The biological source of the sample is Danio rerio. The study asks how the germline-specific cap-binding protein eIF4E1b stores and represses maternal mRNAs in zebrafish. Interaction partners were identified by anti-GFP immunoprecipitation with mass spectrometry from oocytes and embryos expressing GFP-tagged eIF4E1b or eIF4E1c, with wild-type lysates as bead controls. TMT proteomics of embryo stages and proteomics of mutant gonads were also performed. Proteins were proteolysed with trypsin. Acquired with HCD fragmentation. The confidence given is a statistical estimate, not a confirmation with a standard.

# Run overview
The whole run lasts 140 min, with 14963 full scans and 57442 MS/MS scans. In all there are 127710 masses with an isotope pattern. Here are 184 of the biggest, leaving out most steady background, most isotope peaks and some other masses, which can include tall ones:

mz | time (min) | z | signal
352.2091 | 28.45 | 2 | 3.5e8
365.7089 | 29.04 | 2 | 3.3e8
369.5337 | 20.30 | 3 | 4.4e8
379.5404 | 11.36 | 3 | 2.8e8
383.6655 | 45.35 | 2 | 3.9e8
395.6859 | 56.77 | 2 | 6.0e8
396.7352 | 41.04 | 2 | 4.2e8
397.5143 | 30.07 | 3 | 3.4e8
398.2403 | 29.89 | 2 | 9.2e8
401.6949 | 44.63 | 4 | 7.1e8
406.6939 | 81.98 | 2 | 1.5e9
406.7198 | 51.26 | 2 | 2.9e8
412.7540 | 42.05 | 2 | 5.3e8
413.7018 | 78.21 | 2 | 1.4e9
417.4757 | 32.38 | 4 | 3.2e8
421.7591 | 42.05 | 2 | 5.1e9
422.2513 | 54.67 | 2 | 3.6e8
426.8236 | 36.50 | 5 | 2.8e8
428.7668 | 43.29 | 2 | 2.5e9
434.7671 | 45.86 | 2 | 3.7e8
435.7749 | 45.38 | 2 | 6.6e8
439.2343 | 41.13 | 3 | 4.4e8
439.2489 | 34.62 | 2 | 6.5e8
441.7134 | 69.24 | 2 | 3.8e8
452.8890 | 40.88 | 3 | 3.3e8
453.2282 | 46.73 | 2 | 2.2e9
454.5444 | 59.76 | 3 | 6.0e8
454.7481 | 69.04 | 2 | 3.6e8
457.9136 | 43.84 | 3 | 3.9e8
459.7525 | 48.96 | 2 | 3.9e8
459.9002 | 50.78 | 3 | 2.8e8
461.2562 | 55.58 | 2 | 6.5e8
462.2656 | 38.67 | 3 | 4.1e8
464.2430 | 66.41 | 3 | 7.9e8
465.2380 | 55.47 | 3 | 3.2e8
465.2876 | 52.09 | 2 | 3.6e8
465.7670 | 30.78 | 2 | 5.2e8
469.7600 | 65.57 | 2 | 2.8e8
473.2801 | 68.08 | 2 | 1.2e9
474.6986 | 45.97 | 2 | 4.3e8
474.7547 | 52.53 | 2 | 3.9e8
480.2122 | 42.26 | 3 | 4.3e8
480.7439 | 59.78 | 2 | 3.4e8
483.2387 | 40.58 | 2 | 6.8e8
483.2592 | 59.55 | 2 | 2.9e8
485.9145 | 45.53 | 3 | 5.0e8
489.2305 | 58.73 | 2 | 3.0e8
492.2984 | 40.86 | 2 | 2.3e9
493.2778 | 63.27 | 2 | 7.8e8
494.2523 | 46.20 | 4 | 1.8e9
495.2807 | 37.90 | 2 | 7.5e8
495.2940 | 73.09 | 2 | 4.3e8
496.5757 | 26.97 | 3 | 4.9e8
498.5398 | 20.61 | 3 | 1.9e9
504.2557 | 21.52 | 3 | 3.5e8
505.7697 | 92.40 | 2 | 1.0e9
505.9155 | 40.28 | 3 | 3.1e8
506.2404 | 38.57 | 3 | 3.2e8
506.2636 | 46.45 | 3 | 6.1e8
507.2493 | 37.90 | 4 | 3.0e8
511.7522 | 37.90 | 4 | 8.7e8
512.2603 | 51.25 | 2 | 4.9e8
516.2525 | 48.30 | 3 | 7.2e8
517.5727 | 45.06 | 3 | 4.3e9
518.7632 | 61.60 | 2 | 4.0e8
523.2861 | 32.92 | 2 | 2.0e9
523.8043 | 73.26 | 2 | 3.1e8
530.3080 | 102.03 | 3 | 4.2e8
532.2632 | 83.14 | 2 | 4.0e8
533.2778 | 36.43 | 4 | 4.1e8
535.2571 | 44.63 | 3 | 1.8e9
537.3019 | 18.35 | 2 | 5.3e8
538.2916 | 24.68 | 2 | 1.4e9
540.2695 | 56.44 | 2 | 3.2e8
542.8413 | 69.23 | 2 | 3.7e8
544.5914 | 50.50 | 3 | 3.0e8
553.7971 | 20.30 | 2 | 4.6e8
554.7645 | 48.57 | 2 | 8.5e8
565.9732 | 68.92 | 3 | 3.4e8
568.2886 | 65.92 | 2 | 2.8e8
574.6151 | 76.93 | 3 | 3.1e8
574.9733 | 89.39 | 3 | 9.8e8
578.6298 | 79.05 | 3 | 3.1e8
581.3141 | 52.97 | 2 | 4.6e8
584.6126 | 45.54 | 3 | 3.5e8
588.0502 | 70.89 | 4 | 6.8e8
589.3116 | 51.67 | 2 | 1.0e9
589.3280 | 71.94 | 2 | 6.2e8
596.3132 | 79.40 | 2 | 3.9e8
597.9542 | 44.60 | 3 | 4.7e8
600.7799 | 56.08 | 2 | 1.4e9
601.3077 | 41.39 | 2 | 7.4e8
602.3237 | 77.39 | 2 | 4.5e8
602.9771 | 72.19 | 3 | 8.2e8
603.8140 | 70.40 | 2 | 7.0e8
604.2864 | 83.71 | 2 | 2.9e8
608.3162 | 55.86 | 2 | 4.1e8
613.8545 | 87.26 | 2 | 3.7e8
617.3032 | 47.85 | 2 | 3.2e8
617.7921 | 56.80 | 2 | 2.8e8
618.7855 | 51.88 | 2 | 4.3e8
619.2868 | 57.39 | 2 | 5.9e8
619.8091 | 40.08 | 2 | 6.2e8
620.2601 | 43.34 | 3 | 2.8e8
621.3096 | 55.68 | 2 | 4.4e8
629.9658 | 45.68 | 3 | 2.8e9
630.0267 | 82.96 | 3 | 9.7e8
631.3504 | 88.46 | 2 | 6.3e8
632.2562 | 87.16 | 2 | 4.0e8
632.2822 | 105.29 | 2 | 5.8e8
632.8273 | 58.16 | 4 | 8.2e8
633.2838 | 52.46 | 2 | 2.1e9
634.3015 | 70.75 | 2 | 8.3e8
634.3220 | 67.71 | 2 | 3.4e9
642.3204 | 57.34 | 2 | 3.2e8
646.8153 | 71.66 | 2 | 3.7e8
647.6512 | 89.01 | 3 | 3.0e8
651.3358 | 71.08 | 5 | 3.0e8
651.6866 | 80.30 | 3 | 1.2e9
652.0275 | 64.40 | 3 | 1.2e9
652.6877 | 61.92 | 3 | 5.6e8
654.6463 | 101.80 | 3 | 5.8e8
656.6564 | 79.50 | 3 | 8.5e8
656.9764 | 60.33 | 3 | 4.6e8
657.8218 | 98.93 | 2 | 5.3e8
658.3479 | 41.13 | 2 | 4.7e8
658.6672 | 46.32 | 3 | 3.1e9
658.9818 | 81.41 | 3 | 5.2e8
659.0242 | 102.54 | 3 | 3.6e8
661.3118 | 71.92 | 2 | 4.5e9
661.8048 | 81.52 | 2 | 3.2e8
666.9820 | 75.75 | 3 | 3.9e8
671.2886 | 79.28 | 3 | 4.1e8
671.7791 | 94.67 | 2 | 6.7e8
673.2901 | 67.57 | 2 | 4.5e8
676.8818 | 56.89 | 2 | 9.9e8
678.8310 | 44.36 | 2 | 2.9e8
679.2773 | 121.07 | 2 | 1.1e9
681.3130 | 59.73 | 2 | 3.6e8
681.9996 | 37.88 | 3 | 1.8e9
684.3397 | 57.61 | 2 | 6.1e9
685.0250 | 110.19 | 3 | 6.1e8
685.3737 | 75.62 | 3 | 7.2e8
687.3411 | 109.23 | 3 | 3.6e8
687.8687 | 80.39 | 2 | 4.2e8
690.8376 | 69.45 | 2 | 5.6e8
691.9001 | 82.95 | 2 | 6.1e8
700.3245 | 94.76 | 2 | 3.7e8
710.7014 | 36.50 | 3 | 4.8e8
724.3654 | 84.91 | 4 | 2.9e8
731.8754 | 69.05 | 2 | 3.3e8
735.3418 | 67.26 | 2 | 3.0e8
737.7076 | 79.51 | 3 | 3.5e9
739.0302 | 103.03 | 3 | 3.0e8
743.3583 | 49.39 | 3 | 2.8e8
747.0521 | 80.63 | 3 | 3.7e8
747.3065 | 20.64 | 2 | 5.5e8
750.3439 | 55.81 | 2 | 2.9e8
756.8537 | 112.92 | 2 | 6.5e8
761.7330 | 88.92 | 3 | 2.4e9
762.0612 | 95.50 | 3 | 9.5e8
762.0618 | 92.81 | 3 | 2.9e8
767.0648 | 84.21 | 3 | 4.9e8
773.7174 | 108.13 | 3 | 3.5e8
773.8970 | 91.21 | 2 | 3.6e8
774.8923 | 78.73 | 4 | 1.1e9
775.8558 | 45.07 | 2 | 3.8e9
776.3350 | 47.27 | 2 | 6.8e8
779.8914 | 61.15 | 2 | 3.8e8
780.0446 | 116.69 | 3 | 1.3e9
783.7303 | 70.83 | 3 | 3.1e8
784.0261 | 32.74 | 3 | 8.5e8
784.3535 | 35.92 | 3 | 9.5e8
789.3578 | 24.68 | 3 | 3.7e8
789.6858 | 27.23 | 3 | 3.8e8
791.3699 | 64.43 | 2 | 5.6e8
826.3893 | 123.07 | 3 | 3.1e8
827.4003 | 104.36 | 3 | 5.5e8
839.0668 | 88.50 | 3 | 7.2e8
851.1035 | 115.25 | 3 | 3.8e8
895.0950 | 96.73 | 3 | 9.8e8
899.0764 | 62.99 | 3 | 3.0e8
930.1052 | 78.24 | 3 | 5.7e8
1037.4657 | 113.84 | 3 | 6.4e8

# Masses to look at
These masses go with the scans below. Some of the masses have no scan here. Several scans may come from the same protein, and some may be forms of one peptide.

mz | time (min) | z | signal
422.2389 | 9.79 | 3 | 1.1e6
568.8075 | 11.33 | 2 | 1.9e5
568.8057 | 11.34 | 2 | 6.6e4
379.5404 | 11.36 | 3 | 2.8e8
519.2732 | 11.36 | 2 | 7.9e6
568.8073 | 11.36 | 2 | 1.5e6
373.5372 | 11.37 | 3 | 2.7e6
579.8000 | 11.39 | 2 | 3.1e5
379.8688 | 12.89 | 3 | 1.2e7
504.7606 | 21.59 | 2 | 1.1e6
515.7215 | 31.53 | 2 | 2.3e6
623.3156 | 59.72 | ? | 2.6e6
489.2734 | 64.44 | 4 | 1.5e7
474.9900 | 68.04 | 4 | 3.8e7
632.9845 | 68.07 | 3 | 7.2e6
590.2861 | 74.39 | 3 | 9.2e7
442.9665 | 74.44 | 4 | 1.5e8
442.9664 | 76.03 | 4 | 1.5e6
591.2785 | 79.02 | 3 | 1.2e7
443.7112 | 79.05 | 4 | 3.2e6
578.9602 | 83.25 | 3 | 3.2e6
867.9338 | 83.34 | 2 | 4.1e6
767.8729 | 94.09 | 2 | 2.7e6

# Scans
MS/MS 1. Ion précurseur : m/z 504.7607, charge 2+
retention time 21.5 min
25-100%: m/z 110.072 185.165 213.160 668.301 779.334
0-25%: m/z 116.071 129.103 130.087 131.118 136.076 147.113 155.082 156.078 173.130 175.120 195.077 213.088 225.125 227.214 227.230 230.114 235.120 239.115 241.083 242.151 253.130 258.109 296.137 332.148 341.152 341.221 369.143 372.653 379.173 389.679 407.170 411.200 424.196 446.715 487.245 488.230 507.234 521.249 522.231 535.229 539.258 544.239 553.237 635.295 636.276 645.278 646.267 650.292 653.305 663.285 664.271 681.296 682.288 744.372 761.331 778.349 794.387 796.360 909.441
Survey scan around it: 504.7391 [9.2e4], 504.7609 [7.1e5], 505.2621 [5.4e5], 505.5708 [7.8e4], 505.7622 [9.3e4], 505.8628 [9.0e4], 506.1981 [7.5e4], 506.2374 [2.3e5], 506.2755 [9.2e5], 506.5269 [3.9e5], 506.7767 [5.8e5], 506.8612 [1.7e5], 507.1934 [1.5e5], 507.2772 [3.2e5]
Peptide candidates:
1) VLQEQGTHP (very strong)
Peak annotations: {"imm(H)": 110.072, "y1+": 116.071, "a2+": 185.165, "b2+": 213.160, "int(QE-CO)": 230.114, "y2-H2O+": 235.120, "int(TH)": 239.115, "int(LQ)": 242.151, "y2+": 253.130, "int(QE)": 258.109, "int(GTH)": 296.137, "b3+": 341.221, "y7-H2O++": 389.679, "y4+": 411.200, "int(QGTH)": 424.196, "y8-NH3++": 446.715, "y5-H2O+": 521.249, "y5-NH3+": 522.231, "y5+": 539.258, "y6-H2O+": 650.292, "y6+": 668.301, "y7-H2O+": 778.349, "y7-NH3+": 779.334, "y7+": 796.360, "y8+": 909.441}

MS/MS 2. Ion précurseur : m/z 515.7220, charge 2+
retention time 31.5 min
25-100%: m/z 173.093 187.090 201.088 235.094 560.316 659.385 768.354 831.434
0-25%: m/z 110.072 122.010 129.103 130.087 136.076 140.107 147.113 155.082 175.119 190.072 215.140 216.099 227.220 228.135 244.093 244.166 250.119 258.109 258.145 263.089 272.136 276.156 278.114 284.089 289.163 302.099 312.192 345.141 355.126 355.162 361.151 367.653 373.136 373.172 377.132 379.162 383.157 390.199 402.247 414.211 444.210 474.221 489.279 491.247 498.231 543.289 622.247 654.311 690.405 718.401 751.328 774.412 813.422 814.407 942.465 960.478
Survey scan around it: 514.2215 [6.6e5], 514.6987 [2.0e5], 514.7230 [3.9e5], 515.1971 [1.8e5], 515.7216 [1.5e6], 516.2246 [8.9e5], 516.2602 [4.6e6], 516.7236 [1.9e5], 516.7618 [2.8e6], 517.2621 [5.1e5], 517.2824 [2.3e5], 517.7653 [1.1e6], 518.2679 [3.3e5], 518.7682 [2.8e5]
Peptide candidates:
1) C[+45.9877]INYTNEK (strong)
Peak annotations: {"a1+": 122.010, "y1-H2O+": 129.103, "y1-NH3+": 130.087, "imm(Y)": 136.076, "y1+": 147.113, "a2+": 235.094, "y2-H2O+": 258.145, "b2+": 263.089, "y2+": 276.156, "int(TNE)": 345.141, "int(NYT-H2O)": 361.151, "y3-NH3+": 373.172, "b3+": 377.132, "int(NYT)": 379.162, "y3+": 390.199, "y4-NH3+": 474.221, "y4+": 491.247, "y5+": 654.311, "y6-NH3+": 751.328, "y6+": 768.354}

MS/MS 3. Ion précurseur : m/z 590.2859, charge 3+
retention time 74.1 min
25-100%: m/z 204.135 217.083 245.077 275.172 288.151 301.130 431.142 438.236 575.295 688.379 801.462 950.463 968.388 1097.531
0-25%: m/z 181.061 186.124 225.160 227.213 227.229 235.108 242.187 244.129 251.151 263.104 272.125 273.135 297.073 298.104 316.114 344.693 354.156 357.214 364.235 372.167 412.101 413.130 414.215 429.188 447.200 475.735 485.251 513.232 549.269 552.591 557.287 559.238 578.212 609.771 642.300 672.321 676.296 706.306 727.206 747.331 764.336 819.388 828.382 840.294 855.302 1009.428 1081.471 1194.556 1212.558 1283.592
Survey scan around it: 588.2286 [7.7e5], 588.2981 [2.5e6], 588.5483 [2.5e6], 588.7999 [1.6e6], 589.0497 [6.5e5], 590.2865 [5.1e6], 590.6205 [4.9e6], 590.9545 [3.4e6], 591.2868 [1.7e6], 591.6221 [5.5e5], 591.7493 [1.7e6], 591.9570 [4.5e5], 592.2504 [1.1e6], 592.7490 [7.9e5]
Peptide candidates:
1) LKDEADFC[+45.9877]IIHYAGK (strong)
Peak annotations: {"y2-H2O+": 186.124, "y2+": 204.135, "int(DE-CO)": 217.083, "b2-NH3+": 225.160, "int(YA)": 235.108, "b2+": 242.187, "int(KD)": 244.129, "int(DE)": 245.077, "int(IH)": 251.151, "int(DF)": 263.104, "int(HY-CO)": 273.135, "y3+": 275.172, "y5++": 288.151, "int(FC[+45.9877])": 297.073, "int(DEA-H2O)": 298.104, "int(HY)": 301.130, "int(DEA)": 316.114, "y6++": 344.693, "b3+": 357.214, "int(IIH)": 364.235, "int(HYA)": 372.167, "int(DFC[+45.9877])": 412.101, "int(IHY)": 414.215, "int(HYAG)": 429.188, "int(DEAD)": 431.142, "y4+": 438.236, "y8++": 475.735, "int(IHYA)": 485.251, "int(C[+45.9877]IIH)": 513.232, "y9++": 549.269, "y14+++": 552.591, "y5+": 575.295, "y11++": 642.300, "b6+": 672.321, "y6+": 688.379, "y13++": 764.336, "y7+": 801.462, "b7+": 819.388, "y14++": 828.382, "y8+": 950.463, "b8+": 968.388, "b9+": 1081.471, "y9+": 1097.531, "b10+": 1194.556, "y10+": 1212.558, "y11+": 1283.592}

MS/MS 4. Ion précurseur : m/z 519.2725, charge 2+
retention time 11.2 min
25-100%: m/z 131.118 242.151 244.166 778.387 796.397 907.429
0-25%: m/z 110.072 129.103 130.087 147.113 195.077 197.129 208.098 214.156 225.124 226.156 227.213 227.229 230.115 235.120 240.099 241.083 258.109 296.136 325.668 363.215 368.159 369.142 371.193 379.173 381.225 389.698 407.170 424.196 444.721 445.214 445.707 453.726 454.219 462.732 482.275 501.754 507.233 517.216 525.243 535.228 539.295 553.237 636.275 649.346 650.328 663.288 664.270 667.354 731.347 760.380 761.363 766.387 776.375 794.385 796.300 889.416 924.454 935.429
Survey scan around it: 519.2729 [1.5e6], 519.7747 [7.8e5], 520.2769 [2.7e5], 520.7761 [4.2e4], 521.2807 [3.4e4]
Peptide candidates:
1) LQEQGTHPK (very strong)
Peak annotations: {"imm(H)": 110.072, "y1-H2O+": 129.103, "y1-NH3+": 130.087, "y1+": 147.113, "a2+": 214.156, "b2-NH3+": 225.124, "y2-H2O+": 226.156, "int(QE-CO)": 230.115, "int(HP)": 235.120, "int(QE-H2O)": 240.099, "b2+": 242.151, "y2+": 244.166, "int(QE)": 258.109, "int(GTH)": 296.136, "y6-NH3++": 325.668, "y3-H2O+": 363.215, "b3+": 371.193, "y3+": 381.225, "y7-H2O++": 389.698, "int(QGTH)": 424.196, "y8-H2O++": 453.726, "y8-NH3++": 454.219, "y8++": 462.732, "y4+": 482.275, "y5+": 539.295, "y6-H2O+": 649.346, "y6-NH3+": 650.328, "y6+": 667.354, "a7+": 766.387, "b7-H2O+": 776.375, "y7-H2O+": 778.387, "b7+": 794.385, "y7+": 796.397, "y8-NH3+": 907.429, "y8+": 924.454}

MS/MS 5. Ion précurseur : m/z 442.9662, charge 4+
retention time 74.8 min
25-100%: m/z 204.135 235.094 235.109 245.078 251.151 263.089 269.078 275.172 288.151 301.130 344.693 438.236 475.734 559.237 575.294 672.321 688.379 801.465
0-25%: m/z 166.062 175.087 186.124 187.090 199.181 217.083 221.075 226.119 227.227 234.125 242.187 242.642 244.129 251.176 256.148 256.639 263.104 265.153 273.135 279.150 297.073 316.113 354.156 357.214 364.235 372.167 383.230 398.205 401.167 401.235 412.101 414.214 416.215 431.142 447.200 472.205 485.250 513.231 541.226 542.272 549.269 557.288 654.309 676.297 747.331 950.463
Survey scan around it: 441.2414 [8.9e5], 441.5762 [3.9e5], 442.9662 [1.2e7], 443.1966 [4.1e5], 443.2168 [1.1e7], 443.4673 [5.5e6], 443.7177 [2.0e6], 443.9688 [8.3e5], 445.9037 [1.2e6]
The same neutral mass as scan 3, at another charge. Recurring here: that scan's y5+, y5++, y6+, y6++, y7+, y8+, y8++ and y9++.
Peptide candidates:
1) LKDEADFC[+45.9877]IIHYAGK (strong)
Peak annotations: {"y2-H2O+": 186.124, "y2+": 204.135, "int(DE-CO)": 217.083, "int(C[+45.9877]I-CO)": 235.094, "int(YA)": 235.109, "b2+": 242.187, "int(KD)": 244.129, "int(DE)": 245.078, "int(IH)": 251.151, "int(C[+45.9877]I)": 263.089, "int(DF)": 263.104, "int(FC[+45.9877]-CO)": 269.078, "int(HY-CO)": 273.135, "y3+": 275.172, "b5++": 279.150, "y5++": 288.151, "int(FC[+45.9877])": 297.073, "int(HY)": 301.130, "int(DEA)": 316.113, "y6++": 344.693, "b3+": 357.214, "int(IIH)": 364.235, "int(HYA)": 372.167, "y7++": 401.235, "int(DFC[+45.9877])": 412.101, "int(IHY)": 414.214, "int(DEAD)": 431.142, "y4+": 438.236, "y8++": 475.734, "int(IHYA)": 485.250, "int(C[+45.9877]IIH)": 513.231, "y9++": 549.269, "b5+": 557.288, "y5+": 575.294, "b6-H2O+": 654.309, "b6+": 672.321, "y6+": 688.379, "y7+": 801.465, "y8+": 950.463}

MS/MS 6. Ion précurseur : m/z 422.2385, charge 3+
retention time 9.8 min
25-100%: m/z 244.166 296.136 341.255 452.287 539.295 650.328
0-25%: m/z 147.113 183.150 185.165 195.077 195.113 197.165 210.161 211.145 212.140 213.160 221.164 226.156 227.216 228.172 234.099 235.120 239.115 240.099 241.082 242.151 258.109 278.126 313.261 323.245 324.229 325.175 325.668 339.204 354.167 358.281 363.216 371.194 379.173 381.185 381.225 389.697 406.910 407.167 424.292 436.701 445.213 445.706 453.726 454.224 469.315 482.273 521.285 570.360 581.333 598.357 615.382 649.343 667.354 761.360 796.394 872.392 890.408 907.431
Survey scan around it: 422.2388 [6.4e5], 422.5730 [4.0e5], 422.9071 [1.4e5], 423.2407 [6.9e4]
Against scan 4, this peptide measures about 227.16 Da heavier. Shared peaks include scan 4's y1+, y2+, y3+, y4+, y5+, y6+ and y7+. Shifted by that mass: that scan's b2+ to 469.315 (b4+ here), b3+ to 598.357 (b5+ here).
Peptide candidates:
1) KVLQEQGTHPK (very strong)
Peak annotations: {"y1+": 147.113, "int(VL-CO)": 185.165, "b2-H2O+": 210.161, "b2-NH3+": 211.145, "int(VL)": 213.160, "b4-H2O++": 226.156, "b2+": 228.172, "int(HP)": 235.120, "int(TH)": 239.115, "int(QE-H2O)": 240.099, "int(LQ)": 242.151, "y2+": 244.166, "int(QE)": 258.109, "int(GTH-H2O)": 278.126, "int(GTH)": 296.136, "a3+": 313.261, "b3-H2O+": 323.245, "b3-NH3+": 324.229, "y6-H2O++": 325.175, "y6-NH3++": 325.668, "b3+": 341.255, "y3-H2O+": 363.216, "int(LQE)": 371.194, "y3+": 381.225, "y7-H2O++": 389.697, "b4-NH3+": 452.287, "y8-H2O++": 453.726, "b4+": 469.315, "y4+": 482.273, "y5-H2O+": 521.285, "y5+": 539.295, "a5+": 570.360, "b5-NH3+": 581.333, "b5+": 598.357, "y6-H2O+": 649.343, "y6-NH3+": 650.328, "y6+": 667.354, "y7+": 796.394, "y8-NH3+": 907.431}

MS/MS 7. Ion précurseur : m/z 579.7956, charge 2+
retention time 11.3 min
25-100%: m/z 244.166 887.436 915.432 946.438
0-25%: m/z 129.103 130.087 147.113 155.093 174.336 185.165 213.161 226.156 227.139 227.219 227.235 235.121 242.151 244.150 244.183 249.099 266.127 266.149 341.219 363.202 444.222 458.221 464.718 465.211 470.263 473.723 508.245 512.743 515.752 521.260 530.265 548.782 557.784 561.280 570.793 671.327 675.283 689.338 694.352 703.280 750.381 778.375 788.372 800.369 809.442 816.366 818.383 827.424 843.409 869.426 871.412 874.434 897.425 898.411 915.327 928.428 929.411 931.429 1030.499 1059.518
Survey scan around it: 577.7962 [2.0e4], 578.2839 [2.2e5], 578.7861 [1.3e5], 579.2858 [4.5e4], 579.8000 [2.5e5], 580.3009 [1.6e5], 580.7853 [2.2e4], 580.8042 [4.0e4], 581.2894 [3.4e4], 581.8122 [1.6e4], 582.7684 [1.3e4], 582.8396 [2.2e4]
Peptide candidates: unidentified

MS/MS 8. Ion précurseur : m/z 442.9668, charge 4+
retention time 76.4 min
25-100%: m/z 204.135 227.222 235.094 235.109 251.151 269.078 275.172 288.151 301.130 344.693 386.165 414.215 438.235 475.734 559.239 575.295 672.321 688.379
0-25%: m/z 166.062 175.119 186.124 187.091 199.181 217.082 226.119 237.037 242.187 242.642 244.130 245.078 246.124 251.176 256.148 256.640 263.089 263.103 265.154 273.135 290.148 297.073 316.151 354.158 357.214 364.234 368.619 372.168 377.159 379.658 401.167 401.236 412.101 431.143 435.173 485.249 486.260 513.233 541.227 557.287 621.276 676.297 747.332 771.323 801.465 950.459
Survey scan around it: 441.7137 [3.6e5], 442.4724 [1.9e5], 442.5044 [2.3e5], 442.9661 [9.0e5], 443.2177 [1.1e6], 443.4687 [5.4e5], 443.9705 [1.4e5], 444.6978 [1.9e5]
Same neutral mass as scan 3, at another charge, but 2 min later. Shared peaks include scan 3's y4+, y5+, y5++, y6+, y6++, y7+, y8+ and y8++.
Peptide candidates:
1) LKDEADFC[+45.9877]IIHYAGK (strong)
Peak annotations: {"y2-H2O+": 186.124, "y2+": 204.135, "b2+": 242.187, "y3+": 275.172, "y5++": 288.151, "y6++": 344.693, "b3+": 357.214, "int(IIH)": 364.234, "int(HYA)": 372.168, "y7++": 401.236, "int(DFC[+45.9877])": 412.101, "int(IHY)": 414.215, "int(DEAD)": 431.143, "y4+": 438.235, "y8++": 475.734, "int(IHYA)": 485.249, "b4+": 486.260, "int(C[+45.9877]IIH)": 513.233, "y5+": 575.295, "b6+": 672.321, "y6+": 688.379, "y7+": 801.465, "y8+": 950.459}

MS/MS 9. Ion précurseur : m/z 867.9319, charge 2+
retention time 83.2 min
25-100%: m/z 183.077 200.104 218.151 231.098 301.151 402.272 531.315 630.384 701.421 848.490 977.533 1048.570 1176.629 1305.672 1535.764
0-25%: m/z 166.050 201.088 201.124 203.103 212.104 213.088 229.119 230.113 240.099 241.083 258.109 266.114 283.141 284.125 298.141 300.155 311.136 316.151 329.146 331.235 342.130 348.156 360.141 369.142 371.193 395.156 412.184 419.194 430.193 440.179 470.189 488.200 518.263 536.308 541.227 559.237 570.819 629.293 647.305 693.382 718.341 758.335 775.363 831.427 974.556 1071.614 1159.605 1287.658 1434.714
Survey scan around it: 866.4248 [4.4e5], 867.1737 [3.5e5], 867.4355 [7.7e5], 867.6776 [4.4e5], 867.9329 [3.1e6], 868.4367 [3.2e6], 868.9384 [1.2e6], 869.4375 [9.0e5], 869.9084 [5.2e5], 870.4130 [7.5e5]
Peptide candidates:
1) AQTQ(+0.98)EQAEFAVEALAK (very strong)
Peak annotations: {"b2-NH3+": 183.077, "b2+": 200.104, "int(AE)": 201.088, "y2-NH3+": 201.124, "int(TQ(+0.98)-CO)": 203.103, "int(QT-H2O)": 212.104, "int(TQ(+0.98)-H2O)": 213.088, "y2+": 218.151, "int(VE)": 229.119, "int(QT)": 230.113, "int(TQ(+0.98))": 231.098, "int(EQ-H2O)": 240.099, "int(EQ)": 258.109, "b3-H2O+": 283.141, "b3-NH3+": 284.125, "int(AVE)": 300.155, "b3+": 301.151, "int(EQA-H2O)": 311.136, "int(EQA)": 329.146, "y3+": 331.235, "int(TQ(+0.98)E-H2O)": 342.130, "int(AEF)": 348.156, "int(TQ(+0.98)E)": 360.141, "int(AVEA)": 371.193, "y4+": 402.272, "b4-H2O+": 412.184, "int(AEFA)": 419.194, "b4+": 430.193, "int(QTQ(+0.98)E)": 488.200, "y5+": 531.315, "b5-H2O+": 541.227, "b5+": 559.237, "y6+": 630.384, "y7+": 701.421, "b7+": 758.335, "y8+": 848.490, "y9+": 977.533, "y10+": 1048.570, "y11-NH3+": 1159.605, "y11+": 1176.629, "y12-H2O+": 1287.658, "y12+": 1305.672, "y13+": 1434.714, "y14+": 1535.764}

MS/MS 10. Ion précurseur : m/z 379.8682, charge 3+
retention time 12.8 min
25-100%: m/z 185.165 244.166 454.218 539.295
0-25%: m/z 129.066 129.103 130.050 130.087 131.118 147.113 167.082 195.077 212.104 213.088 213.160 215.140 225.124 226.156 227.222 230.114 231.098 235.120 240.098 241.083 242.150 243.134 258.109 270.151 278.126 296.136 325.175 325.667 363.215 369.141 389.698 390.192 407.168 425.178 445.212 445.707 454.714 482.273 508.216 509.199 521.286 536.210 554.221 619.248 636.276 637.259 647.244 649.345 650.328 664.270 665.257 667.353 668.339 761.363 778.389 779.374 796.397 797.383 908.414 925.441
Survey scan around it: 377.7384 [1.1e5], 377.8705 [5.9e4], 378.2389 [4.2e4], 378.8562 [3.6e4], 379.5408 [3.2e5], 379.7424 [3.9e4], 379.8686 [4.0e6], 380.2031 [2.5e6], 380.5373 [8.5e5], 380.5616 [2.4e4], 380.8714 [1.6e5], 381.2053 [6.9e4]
Compared with scan 4, this peptide measures about 100.05 Da heavier. Shared peaks include scan 4's y1+, y2+, y4+, y5+, y6+ and y7+.
Peptide candidates:
1) VLQ(+0.98)EQGTHPK (weak)
2) VLQEQ(+0.98)GTHPK (very weak)
The fragments leave the site open.
Peak annotations for the first candidate: {"y1-H2O+": 129.103, "y1-NH3+": 130.087, "y1+": 147.113, "a2+": 185.165, "b2+": 213.160, "int(LQ(+0.98)-CO)": 215.140, "y2-H2O+": 226.156, "int(EQ-CO)": 230.114, "int(HP)": 235.120, "int(EQ-H2O)": 240.098, "int(LQ(+0.98))": 243.134, "y2+": 244.166, "int(EQ)": 258.109, "y5++": 270.151, "int(GTH-H2O)": 278.126, "int(GTH)": 296.136, "b3-NH3+": 325.175, "y6-NH3++": 325.667, "y3-H2O+": 363.215, "y7-H2O++": 389.698, "y7-NH3++": 390.192, "b4-NH3+": 454.218, "y8-NH3++": 454.714, "y4+": 482.273, "y5-H2O+": 521.286, "y5+": 539.295, "y6-H2O+": 649.345, "y6-NH3+": 650.328, "y6+": 667.353, "y7-H2O+": 778.389, "y7-NH3+": 779.374, "y7+": 796.397, "y8-NH3+": 908.414, "y8+": 925.441}

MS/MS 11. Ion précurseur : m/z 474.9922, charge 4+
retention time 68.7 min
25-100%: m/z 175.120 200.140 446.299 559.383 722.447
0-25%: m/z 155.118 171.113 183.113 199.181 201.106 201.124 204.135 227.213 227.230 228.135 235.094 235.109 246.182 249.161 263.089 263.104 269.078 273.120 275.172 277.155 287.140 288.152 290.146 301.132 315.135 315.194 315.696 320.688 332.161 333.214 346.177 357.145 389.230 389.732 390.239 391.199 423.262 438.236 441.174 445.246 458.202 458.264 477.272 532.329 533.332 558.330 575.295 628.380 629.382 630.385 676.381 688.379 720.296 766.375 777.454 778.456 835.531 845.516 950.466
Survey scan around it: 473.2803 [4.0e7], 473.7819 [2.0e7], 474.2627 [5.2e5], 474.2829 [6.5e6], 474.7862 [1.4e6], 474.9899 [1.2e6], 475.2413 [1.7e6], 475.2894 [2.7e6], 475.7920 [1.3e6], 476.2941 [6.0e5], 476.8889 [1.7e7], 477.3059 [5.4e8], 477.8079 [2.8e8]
Compared with scan 8, this peptide measures about 128.10 Da heavier. Recurring here: that scan's y2+, y3+, y4+, y5+, y5++, y6+ and y8+.
Peptide candidates:
1) KLKDEADFC[+45.9877]IIHYAGK (strong)
Peak annotations: {"y2+": 204.135, "y3+": 275.172, "y5++": 288.152, "y4+": 438.236, "y5+": 575.295, "y6+": 688.379, "y8+": 950.466}
Probable co-eluting peptide: NLYIISVK/2 at m/z 475.29, with b2+ 228.135, y2+ 246.182, y3+ 333.214, b3+ 391.199, y4+ 446.299, y5+ 559.383, y6+ 722.447, y7+ 835.531

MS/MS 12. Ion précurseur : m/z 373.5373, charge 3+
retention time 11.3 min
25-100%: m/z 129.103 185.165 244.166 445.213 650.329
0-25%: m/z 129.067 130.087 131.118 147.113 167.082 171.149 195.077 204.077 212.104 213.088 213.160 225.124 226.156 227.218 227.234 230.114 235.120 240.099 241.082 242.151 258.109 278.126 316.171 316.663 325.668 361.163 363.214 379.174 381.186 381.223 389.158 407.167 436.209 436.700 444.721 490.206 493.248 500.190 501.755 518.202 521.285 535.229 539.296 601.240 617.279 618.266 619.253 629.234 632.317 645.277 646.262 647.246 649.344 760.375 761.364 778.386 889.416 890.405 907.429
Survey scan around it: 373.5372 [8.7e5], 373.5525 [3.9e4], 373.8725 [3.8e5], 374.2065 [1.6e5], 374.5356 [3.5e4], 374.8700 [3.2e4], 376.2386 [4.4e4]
Peptide candidates:
1) VLQEQGT(-18.01)HPK (weak)
2) VLQE(-18.01)QGTHPK (very weak)
The fragments leave the site open.
Peak annotations for the first candidate: {"y1-H2O+": 129.103, "y1-NH3+": 130.087, "y1+": 147.113, "a2+": 185.165, "b2+": 213.160, "y2-H2O+": 226.156, "int(QE-CO)": 230.114, "int(HP)": 235.120, "int(QE-H2O)": 240.099, "int(LQ)": 242.151, "y2+": 244.166, "int(QE)": 258.109, "int(GT(-18.01)H)": 278.126, "y6-H2O++": 316.171, "y6-NH3++": 316.663, "y3-H2O+": 363.214, "y7-NH3++": 381.186, "y3+": 381.223, "y8-H2O++": 444.721, "y8-NH3++": 445.213, "y9-NH3++": 501.755, "y5+": 521.285, "y6-NH3+": 632.317, "y6+": 649.344, "y7-H2O+": 760.375, "y7-NH3+": 761.364, "y7+": 778.386, "y8-NH3+": 889.416}

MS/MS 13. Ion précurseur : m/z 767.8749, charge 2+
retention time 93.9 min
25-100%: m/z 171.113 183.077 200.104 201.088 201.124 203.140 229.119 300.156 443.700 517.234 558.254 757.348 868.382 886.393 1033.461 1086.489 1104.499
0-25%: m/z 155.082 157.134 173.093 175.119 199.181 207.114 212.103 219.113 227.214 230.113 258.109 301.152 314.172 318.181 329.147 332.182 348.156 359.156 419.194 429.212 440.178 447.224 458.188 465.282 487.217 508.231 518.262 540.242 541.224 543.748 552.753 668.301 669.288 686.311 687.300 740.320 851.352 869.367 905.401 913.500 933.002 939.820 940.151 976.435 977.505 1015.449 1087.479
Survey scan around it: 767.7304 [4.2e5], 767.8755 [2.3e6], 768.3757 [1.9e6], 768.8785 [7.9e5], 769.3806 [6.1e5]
Peptide candidates:
1) AQTQEQAEFAVEAL (strong)
2) QATQEQAEFAVEAL (very weak)
These differ by one swap of neighbours.
Peak annotations for the first candidate: {"int(AV)": 171.113, "int(AE-CO)": 173.093, "b2-NH3+": 183.077, "b2+": 200.104, "int(AE)": 201.088, "int(VE-CO)": 201.124, "y2+": 203.140, "int(QT-H2O)": 212.103, "int(FA)": 219.113, "int(VE)": 229.119, "int(QT)": 230.113, "int(QE)": 258.109, "int(AVE)": 300.156, "b3+": 301.152, "y3-H2O+": 314.172, "int(FAV)": 318.181, "int(EQA)": 329.147, "y3+": 332.182, "int(AEF)": 348.156, "int(TQE)": 359.156, "int(AEFA)": 419.194, "b4+": 429.212, "int(EFAV)": 447.224, "int(EQAE)": 458.188, "int(QTQE)": 487.217, "b5-H2O+": 540.242, "b5-NH3+": 541.224, "b5+": 558.254, "b6-H2O+": 668.301, "b6-NH3+": 669.288, "b6+": 686.311, "b7-NH3+": 740.320, "b7+": 757.348, "b8-H2O+": 868.382, "b8-NH3+": 869.367, "b8+": 886.393, "y9+": 977.505, "b9-H2O+": 1015.449, "b9+": 1033.461, "b10-H2O+": 1086.489, "b10-NH3+": 1087.479, "b10+": 1104.499}

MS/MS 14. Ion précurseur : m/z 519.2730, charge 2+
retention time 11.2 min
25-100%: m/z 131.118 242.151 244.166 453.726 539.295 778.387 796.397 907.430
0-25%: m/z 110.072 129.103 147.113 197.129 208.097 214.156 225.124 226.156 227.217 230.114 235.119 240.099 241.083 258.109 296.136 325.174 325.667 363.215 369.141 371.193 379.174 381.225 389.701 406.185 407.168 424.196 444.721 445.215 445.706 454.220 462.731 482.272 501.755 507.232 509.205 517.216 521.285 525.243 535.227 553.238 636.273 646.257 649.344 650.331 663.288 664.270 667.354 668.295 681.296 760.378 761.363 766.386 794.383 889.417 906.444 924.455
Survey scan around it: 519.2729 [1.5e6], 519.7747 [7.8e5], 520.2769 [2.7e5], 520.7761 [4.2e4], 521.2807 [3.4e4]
The same precursor as scan 4 and at about the same time. Recurring here: that scan's y2+, y3+, y4+, y5+, y6+, y7+, y8+ and y8++.
Peptide candidates:
1) LQEQGTHPK (very strong)
Peak annotations: {"imm(H)": 110.072, "y1-H2O+": 129.103, "y1+": 147.113, "a2+": 214.156, "b2-NH3+": 225.124, "y2-H2O+": 226.156, "int(QE-CO)": 230.114, "int(HP)": 235.119, "int(QE-H2O)": 240.099, "b2+": 242.151, "y2+": 244.166, "int(QE)": 258.109, "int(GTH)": 296.136, "y6-H2O++": 325.174, "y6-NH3++": 325.667, "y3-H2O+": 363.215, "b3+": 371.193, "y3+": 381.225, "y7-H2O++": 389.701, "int(QGTH)": 424.196, "y8-H2O++": 453.726, "y8-NH3++": 454.220, "y8++": 462.731, "y4+": 482.272, "y5-H2O+": 521.285, "y5+": 539.295, "y6-H2O+": 649.344, "y6-NH3+": 650.331, "y6+": 667.354, "a7+": 766.386, "y7-H2O+": 778.387, "b7+": 794.383, "y7+": 796.397, "y8-H2O+": 906.444, "y8-NH3+": 907.430, "y8+": 924.455}

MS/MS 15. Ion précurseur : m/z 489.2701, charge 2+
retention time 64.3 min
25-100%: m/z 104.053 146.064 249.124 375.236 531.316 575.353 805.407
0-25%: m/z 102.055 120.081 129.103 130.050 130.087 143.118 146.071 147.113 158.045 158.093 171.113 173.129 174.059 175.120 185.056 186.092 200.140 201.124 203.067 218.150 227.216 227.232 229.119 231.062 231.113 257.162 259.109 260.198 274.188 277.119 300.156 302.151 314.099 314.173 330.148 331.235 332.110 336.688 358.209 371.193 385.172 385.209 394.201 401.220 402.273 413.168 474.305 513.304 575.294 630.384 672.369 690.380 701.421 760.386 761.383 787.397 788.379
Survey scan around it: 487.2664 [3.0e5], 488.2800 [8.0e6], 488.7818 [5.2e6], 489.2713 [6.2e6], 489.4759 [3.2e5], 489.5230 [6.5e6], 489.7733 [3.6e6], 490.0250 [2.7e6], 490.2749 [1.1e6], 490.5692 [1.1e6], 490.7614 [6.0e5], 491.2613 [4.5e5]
Relative to scan 9, this peptide measures about 757.32 Da lighter. Recurring here: scan 9's y2+, y3+, y4+, y5+, y6+ and y7+.
Peptide candidates:
1) EFAVEALAK (very strong)
Peak annotations: {"a1+": 102.055, "imm(F)": 120.081, "y1-H2O+": 129.103, "y1-NH3+": 130.087, "y1+": 147.113, "y2-H2O+": 200.140, "y2-NH3+": 201.124, "y2+": 218.150, "a2+": 249.124, "b2-H2O+": 259.109, "b2+": 277.119, "int(AVE)": 300.156, "int(EAL)": 314.173, "b3-H2O+": 330.148, "y3+": 331.235, "int(AVEA)": 371.193, "int(EALA)": 385.209, "y4+": 402.273, "y5-H2O+": 513.304, "y5+": 531.316, "y6+": 630.384, "y7+": 701.421, "b7+": 760.386}

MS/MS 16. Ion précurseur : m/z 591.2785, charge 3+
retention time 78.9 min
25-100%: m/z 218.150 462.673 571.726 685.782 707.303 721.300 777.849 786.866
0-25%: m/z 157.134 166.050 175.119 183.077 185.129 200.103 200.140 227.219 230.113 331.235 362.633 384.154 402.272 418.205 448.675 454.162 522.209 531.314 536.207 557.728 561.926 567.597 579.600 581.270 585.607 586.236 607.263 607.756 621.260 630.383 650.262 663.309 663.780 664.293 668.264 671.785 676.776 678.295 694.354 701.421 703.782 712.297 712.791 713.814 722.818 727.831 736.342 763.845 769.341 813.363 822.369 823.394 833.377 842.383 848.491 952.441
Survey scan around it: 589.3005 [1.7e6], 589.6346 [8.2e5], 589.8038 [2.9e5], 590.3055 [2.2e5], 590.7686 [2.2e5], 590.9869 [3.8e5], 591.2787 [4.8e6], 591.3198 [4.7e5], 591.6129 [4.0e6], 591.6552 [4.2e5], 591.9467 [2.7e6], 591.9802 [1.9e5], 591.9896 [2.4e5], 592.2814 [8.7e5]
Relative to scan 9, the neutral mass is about 36.96 Da heavier. Shared peaks include that scan's b2+, y2+, y3+, y4+, y5+, y6+, y7+ and y8+.
Peptide candidates:
1) AQTQEQAEFAVEALAK, carrying a calcium ion in place of two protons (+37.947 Da) at an undetermined site (strong)
Peak annotations: {"b2-NH3+": 183.077, "b2+": 200.103, "y2-H2O+": 200.140, "y2+": 218.150, "y3+": 331.235, "y4+": 402.272, "y5+": 531.314, "y15+++": 567.597, "p-NH3+++": 585.607, "y6+": 630.383, "y12-H2O++": 663.309, "y7+": 701.421, "y13-NH3++": 727.831, "y13++": 736.342, "y14++": 786.866, "y15-NH3++": 842.383, "y8+": 848.491}

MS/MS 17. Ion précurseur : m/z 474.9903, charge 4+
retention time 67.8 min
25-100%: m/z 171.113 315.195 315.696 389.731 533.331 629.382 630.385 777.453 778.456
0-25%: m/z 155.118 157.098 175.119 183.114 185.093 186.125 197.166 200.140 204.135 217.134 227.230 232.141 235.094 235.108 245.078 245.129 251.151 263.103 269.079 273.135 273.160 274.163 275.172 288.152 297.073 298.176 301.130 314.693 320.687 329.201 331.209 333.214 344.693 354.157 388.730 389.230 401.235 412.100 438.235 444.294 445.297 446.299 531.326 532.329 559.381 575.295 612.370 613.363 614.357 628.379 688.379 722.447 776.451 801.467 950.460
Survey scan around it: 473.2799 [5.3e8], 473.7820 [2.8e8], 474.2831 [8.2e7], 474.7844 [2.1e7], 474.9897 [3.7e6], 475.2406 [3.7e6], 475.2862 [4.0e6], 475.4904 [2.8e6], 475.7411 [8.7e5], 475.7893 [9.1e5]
The same precursor as scan 11. Shared peaks include that scan's y2+, y3+, y4+, y5+, y5++, y6+ and y8+.
Peptide candidates:
1) KLKDEADFC[+45.9877]IIHYAGK (strong)
Peak annotations: {"y2-H2O+": 186.125, "y2+": 204.135, "y3+": 275.172, "y5++": 288.152, "y6++": 344.693, "y7++": 401.235, "y4+": 438.235, "y5+": 575.295, "b5+": 614.357, "y6+": 688.379, "y7+": 801.467, "y8+": 950.460}

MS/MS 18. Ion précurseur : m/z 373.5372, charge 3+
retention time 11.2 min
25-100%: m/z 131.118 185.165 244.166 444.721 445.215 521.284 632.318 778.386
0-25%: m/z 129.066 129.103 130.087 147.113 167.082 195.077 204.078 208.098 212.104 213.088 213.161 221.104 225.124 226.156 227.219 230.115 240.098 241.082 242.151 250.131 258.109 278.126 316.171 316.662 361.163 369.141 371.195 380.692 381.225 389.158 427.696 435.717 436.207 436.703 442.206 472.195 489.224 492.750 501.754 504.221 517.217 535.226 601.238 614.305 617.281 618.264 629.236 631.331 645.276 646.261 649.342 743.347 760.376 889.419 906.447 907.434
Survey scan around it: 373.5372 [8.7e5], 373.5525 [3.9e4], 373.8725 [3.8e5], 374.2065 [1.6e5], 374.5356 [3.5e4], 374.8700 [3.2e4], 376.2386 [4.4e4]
Relative to scan 14, the neutral mass is about 81.06 Da heavier. The two peak together, so the shorter may have broken off the longer in the ion source. Shared peaks include that scan's y1+, y2+ and y3+.
Peptide candidates:
1) VLQEQGT(-18.01)HPK (strong)
Peak annotations: {"y1-H2O+": 129.103, "y1-NH3+": 130.087, "y1+": 147.113, "a2+": 185.165, "b2+": 213.161, "int(T(-18.01)H)": 221.104, "y2-H2O+": 226.156, "int(QE-CO)": 230.115, "int(QE-H2O)": 240.098, "int(LQ)": 242.151, "y2+": 244.166, "int(QE)": 258.109, "int(GT(-18.01)H)": 278.126, "y6-H2O++": 316.171, "y6-NH3++": 316.662, "int(LQE)": 371.195, "y7-H2O++": 380.692, "y3+": 381.225, "y8-H2O++": 444.721, "y8-NH3++": 445.215, "y9-NH3++": 501.754, "y5+": 521.284, "y6-H2O+": 631.331, "y6-NH3+": 632.318, "y6+": 649.342, "y7-H2O+": 760.376, "y7+": 778.386, "y8-NH3+": 889.419, "y8+": 906.447}

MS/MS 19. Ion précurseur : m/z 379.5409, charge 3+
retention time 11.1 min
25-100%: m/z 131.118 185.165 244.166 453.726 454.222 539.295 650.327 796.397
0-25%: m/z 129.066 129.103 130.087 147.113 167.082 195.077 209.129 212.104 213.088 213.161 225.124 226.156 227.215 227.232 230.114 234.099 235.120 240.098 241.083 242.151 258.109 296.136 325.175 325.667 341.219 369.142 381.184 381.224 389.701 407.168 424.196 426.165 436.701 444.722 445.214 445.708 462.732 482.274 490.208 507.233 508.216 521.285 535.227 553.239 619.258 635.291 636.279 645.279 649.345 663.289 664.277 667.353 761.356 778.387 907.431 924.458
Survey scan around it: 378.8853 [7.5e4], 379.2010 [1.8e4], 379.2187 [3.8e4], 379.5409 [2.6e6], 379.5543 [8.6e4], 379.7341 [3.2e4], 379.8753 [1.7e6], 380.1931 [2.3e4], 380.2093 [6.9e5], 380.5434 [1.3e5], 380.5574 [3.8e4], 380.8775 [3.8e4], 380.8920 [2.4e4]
Relative to scan 18, the neutral mass is about 18.01 Da heavier. The peaks in common include that scan's b2+, y1+, y2+ and y3+. Shifted by that mass: that scan's y5+ to 539.295, y6+ to 667.353, y7+ to 796.397, y8+ to 924.458.
Peptide candidates:
1) VLQEQGTHPK (very strong)
Peak annotations: {"y1-H2O+": 129.103, "y1-NH3+": 130.087, "y1+": 147.113, "a2+": 185.165, "b2+": 213.161, "y2-H2O+": 226.156, "int(QE-CO)": 230.114, "int(HP)": 235.120, "int(QE-H2O)": 240.098, "int(LQ)": 242.151, "y2+": 244.166, "int(QE)": 258.109, "int(GTH)": 296.136, "y6-H2O++": 325.175, "y6-NH3++": 325.667, "b3+": 341.219, "y3+": 381.224, "y7-H2O++": 389.701, "int(QGTH)": 424.196, "y8-H2O++": 453.726, "y8-NH3++": 454.222, "y8++": 462.732, "y4+": 482.274, "y5-H2O+": 521.285, "y5+": 539.295, "y6-H2O+": 649.345, "y6-NH3+": 650.327, "y6+": 667.353, "y7-H2O+": 778.387, "y7+": 796.397, "y8-NH3+": 907.431, "y8+": 924.458}

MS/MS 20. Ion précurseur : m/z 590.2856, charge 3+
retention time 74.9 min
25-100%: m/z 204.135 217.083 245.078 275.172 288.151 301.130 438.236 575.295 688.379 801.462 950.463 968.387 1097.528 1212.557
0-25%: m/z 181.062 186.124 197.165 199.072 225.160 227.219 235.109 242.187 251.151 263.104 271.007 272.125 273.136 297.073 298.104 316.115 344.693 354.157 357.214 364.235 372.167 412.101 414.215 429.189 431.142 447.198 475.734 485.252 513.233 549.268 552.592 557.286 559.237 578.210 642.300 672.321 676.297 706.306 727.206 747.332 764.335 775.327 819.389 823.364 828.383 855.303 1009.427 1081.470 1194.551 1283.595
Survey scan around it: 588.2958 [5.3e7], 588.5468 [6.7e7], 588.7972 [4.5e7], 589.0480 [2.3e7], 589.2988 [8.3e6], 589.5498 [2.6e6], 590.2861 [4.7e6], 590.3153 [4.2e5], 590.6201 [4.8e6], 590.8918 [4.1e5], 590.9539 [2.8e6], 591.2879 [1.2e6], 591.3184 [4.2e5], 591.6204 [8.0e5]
Same neutral mass as scan 5, at another charge and at about the same time. Recurring here: that scan's y5+, y5++, y6+, y6++, y7+, y8+, y8++ and y9++.
Peptide candidates:
1) LKDEADFC[+45.9877]IIHYAGK (strong)
Peak annotations: {"y2-H2O+": 186.124, "y2+": 204.135, "int(DE-CO)": 217.083, "b2-NH3+": 225.160, "int(YA)": 235.109, "b2+": 242.187, "int(DE)": 245.078, "int(IH)": 251.151, "int(DF)": 263.104, "int(HY-CO)": 273.136, "y3+": 275.172, "y5++": 288.151, "int(FC[+45.9877])": 297.073, "int(DEA-H2O)": 298.104, "int(HY)": 301.130, "int(DEA)": 316.115, "y6++": 344.693, "b3+": 357.214, "int(IIH)": 364.235, "int(HYA)": 372.167, "int(DFC[+45.9877])": 412.101, "int(IHY)": 414.215, "int(HYAG)": 429.189, "int(DEAD)": 431.142, "y4+": 438.236, "y8++": 475.734, "int(IHYA)": 485.252, "int(C[+45.9877]IIH)": 513.233, "y9++": 549.268, "y14+++": 552.592, "y5+": 575.295, "y11++": 642.300, "b6+": 672.321, "y6+": 688.379, "y13++": 764.335, "y7+": 801.462, "b7+": 819.389, "y14++": 828.383, "y8+": 950.463, "b8+": 968.387, "b9+": 1081.470, "y9+": 1097.528, "b10+": 1194.551, "y10+": 1212.557, "y11+": 1283.595}

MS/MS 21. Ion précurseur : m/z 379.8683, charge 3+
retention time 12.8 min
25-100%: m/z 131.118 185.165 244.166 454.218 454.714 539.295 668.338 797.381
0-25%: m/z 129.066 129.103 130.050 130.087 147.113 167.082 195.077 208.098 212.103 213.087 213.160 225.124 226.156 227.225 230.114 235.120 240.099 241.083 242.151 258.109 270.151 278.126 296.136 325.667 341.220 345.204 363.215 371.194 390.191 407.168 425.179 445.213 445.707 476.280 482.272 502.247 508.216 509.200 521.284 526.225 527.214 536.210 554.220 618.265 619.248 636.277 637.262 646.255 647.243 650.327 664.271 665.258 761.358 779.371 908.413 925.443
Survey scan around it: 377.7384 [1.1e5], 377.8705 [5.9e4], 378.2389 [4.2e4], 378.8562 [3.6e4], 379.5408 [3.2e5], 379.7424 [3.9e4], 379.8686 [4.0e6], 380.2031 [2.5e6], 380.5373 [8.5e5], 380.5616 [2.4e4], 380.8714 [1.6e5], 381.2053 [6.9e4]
Against scan 19, the neutral mass is about 0.98 Da heavier. The peaks in common include that scan's b2+, b3+, y1+, y2+, y4+ and y5+. Shifted by that mass: that scan's y6+ to 668.338, y7+ to 797.381, y8+ to 925.443.
Peptide candidates:
1) VLQEQ(+0.98)GTHPK (very strong)
Peak annotations: {"y1-H2O+": 129.103, "y1-NH3+": 130.087, "y1+": 147.113, "a2+": 185.165, "b2+": 213.160, "y2-H2O+": 226.156, "int(QE-CO)": 230.114, "int(HP)": 235.120, "int(QE-H2O)": 240.099, "int(LQ)": 242.151, "y2+": 244.166, "int(QE)": 258.109, "y5++": 270.151, "int(GTH-H2O)": 278.126, "int(GTH)": 296.136, "y6-H2O++": 325.667, "b3+": 341.220, "y3-H2O+": 363.215, "int(LQE)": 371.194, "y7-H2O++": 390.191, "int(Q(+0.98)GTH)": 425.179, "y8-H2O++": 454.218, "y8-NH3++": 454.714, "y4+": 482.272, "y5-H2O+": 521.284, "y5+": 539.295, "y6-H2O+": 650.327, "y6+": 668.338, "y7-H2O+": 779.371, "y7+": 797.381, "y8-NH3+": 908.413, "y8+": 925.443}

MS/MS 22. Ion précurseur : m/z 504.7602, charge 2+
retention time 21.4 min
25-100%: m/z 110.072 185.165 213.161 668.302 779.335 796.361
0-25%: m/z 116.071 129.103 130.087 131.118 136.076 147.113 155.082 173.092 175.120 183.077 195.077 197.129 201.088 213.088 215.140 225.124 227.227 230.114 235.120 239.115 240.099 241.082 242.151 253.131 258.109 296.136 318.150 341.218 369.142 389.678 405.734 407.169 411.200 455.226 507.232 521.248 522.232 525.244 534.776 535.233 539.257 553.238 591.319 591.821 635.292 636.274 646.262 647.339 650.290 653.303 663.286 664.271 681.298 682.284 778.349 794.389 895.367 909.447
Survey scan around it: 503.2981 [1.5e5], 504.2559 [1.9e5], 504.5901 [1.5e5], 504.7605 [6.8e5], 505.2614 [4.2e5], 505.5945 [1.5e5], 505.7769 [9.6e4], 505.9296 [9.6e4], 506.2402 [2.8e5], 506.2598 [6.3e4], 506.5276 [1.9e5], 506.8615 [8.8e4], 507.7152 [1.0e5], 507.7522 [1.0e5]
The same precursor as scan 1 and at about the same time. Shared peaks include that scan's b3+, y1+, y2+, y4+, y5+, y6+, y7+ and y8+.
Peptide candidates:
1) VLQEQGTHP (very strong)
Peak annotations: {"imm(H)": 110.072, "y1+": 116.071, "a2+": 185.165, "b2+": 213.161, "int(QE-CO)": 230.114, "y2-H2O+": 235.120, "int(TH)": 239.115, "int(QE-H2O)": 240.099, "int(LQ)": 242.151, "y2+": 253.131, "int(QE)": 258.109, "int(GTH)": 296.136, "b3+": 341.218, "y7-H2O++": 389.678, "y4+": 411.200, "y8++": 455.226, "y5-H2O+": 521.248, "y5-NH3+": 522.232, "y5+": 539.257, "y6-H2O+": 650.290, "y6+": 668.302, "y7-H2O+": 778.349, "y7-NH3+": 779.335, "y7+": 796.361, "y8+": 909.447}

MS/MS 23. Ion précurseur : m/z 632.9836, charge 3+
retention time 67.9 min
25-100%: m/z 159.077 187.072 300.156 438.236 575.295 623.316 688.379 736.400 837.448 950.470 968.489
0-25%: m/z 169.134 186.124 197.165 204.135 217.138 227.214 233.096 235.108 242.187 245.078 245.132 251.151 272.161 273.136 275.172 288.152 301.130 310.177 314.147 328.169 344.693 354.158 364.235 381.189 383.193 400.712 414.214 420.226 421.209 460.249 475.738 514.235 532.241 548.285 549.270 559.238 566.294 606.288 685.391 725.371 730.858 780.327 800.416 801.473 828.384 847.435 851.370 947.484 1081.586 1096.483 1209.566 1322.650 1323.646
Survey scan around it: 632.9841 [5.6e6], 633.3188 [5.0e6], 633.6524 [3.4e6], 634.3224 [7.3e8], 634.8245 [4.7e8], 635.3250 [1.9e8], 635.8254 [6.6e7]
The same neutral mass as scan 17, in a different charge state and at about the same time. Recurring here: that scan's y2+, y3+, y4+, y5+, y5++, y6+ and y6++.
Peptide candidates:
1) KLKDEADFC[+45.9877]IIHYAGK (strong)
Peak annotations: {"y2-H2O+": 186.124, "y2+": 204.135, "b2+": 242.187, "y3+": 275.172, "y5++": 288.152, "y6++": 344.693, "int(IIH)": 364.235, "b7++": 400.712, "int(IHY)": 414.214, "y4-H2O+": 420.226, "y4-NH3+": 421.209, "y4+": 438.236, "y8++": 475.738, "y9++": 549.270, "y5+": 575.295, "b6+": 685.391, "y6+": 688.379, "b7+": 800.416, "y14++": 828.384, "b8+": 947.484, "b9+": 1096.483, "b10+": 1209.566, "b11+": 1322.650, "b11+ isotope": 1323.646}

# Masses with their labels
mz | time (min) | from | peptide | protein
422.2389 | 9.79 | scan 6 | KVLQEQGTHPK | myh9b
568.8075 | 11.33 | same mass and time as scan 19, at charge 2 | VLQEQGTHPK | myh9b
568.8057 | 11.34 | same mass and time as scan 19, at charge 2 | VLQEQGTHPK | myh9b
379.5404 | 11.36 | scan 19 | VLQEQGTHPK | myh9b
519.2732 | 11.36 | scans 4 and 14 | LQEQGTHPK | myh9b
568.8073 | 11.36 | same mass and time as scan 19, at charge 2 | VLQEQGTHPK | myh9b
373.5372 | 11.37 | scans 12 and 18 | VLQEQGT(-18.01)HPK | myh9b
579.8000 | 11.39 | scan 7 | unassigned | -
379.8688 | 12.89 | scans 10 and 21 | VLQEQ(+0.98)GTHPK | myh9b
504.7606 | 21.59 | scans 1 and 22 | VLQEQGTHP | myh9b
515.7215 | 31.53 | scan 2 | C[+45.9877]INYTNEK | myh9b
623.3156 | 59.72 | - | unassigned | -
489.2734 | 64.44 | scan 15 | EFAVEALAK | myh9b
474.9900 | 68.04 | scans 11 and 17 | KLKDEADFC[+45.9877]IIHYAGK | myh9b
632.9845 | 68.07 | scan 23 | KLKDEADFC[+45.9877]IIHYAGK | myh9b
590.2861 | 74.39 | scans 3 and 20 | LKDEADFC[+45.9877]IIHYAGK | myh9b
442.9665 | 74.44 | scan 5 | LKDEADFC[+45.9877]IIHYAGK | myh9b
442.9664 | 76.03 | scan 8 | LKDEADFC[+45.9877]IIHYAGK | myh9b
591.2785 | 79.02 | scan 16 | AQTQEQAEFAVEALAK + a calcium ion in place of two protons (+37.947 Da) (site open) | myh9b
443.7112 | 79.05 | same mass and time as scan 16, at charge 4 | AQTQEQAEFAVEALAK with a calcium ion in place of two protons (+37.947 Da); the site is not settled | myh9b
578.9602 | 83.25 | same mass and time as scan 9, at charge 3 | AQTQ(+0.98)EQAEFAVEALAK | myh9b
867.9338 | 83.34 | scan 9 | AQTQ(+0.98)EQAEFAVEALAK | myh9b
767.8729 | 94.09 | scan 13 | AQTQEQAEFAVEAL | myh9b

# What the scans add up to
- Scans 1, 2, 3, 4, 5, 6, 8, 9, 10, 11, 13, 14, 15, 16, 17, 18, 19, 20, 21, 22 and 23: 10 peptides of Myosin-9 isoform X1 (myh9b, A0AC58J082). These scans cover residues 409-424, 473-480, 550-560 and 566-581 of its 1960 residues. Scan 12 may belong here too.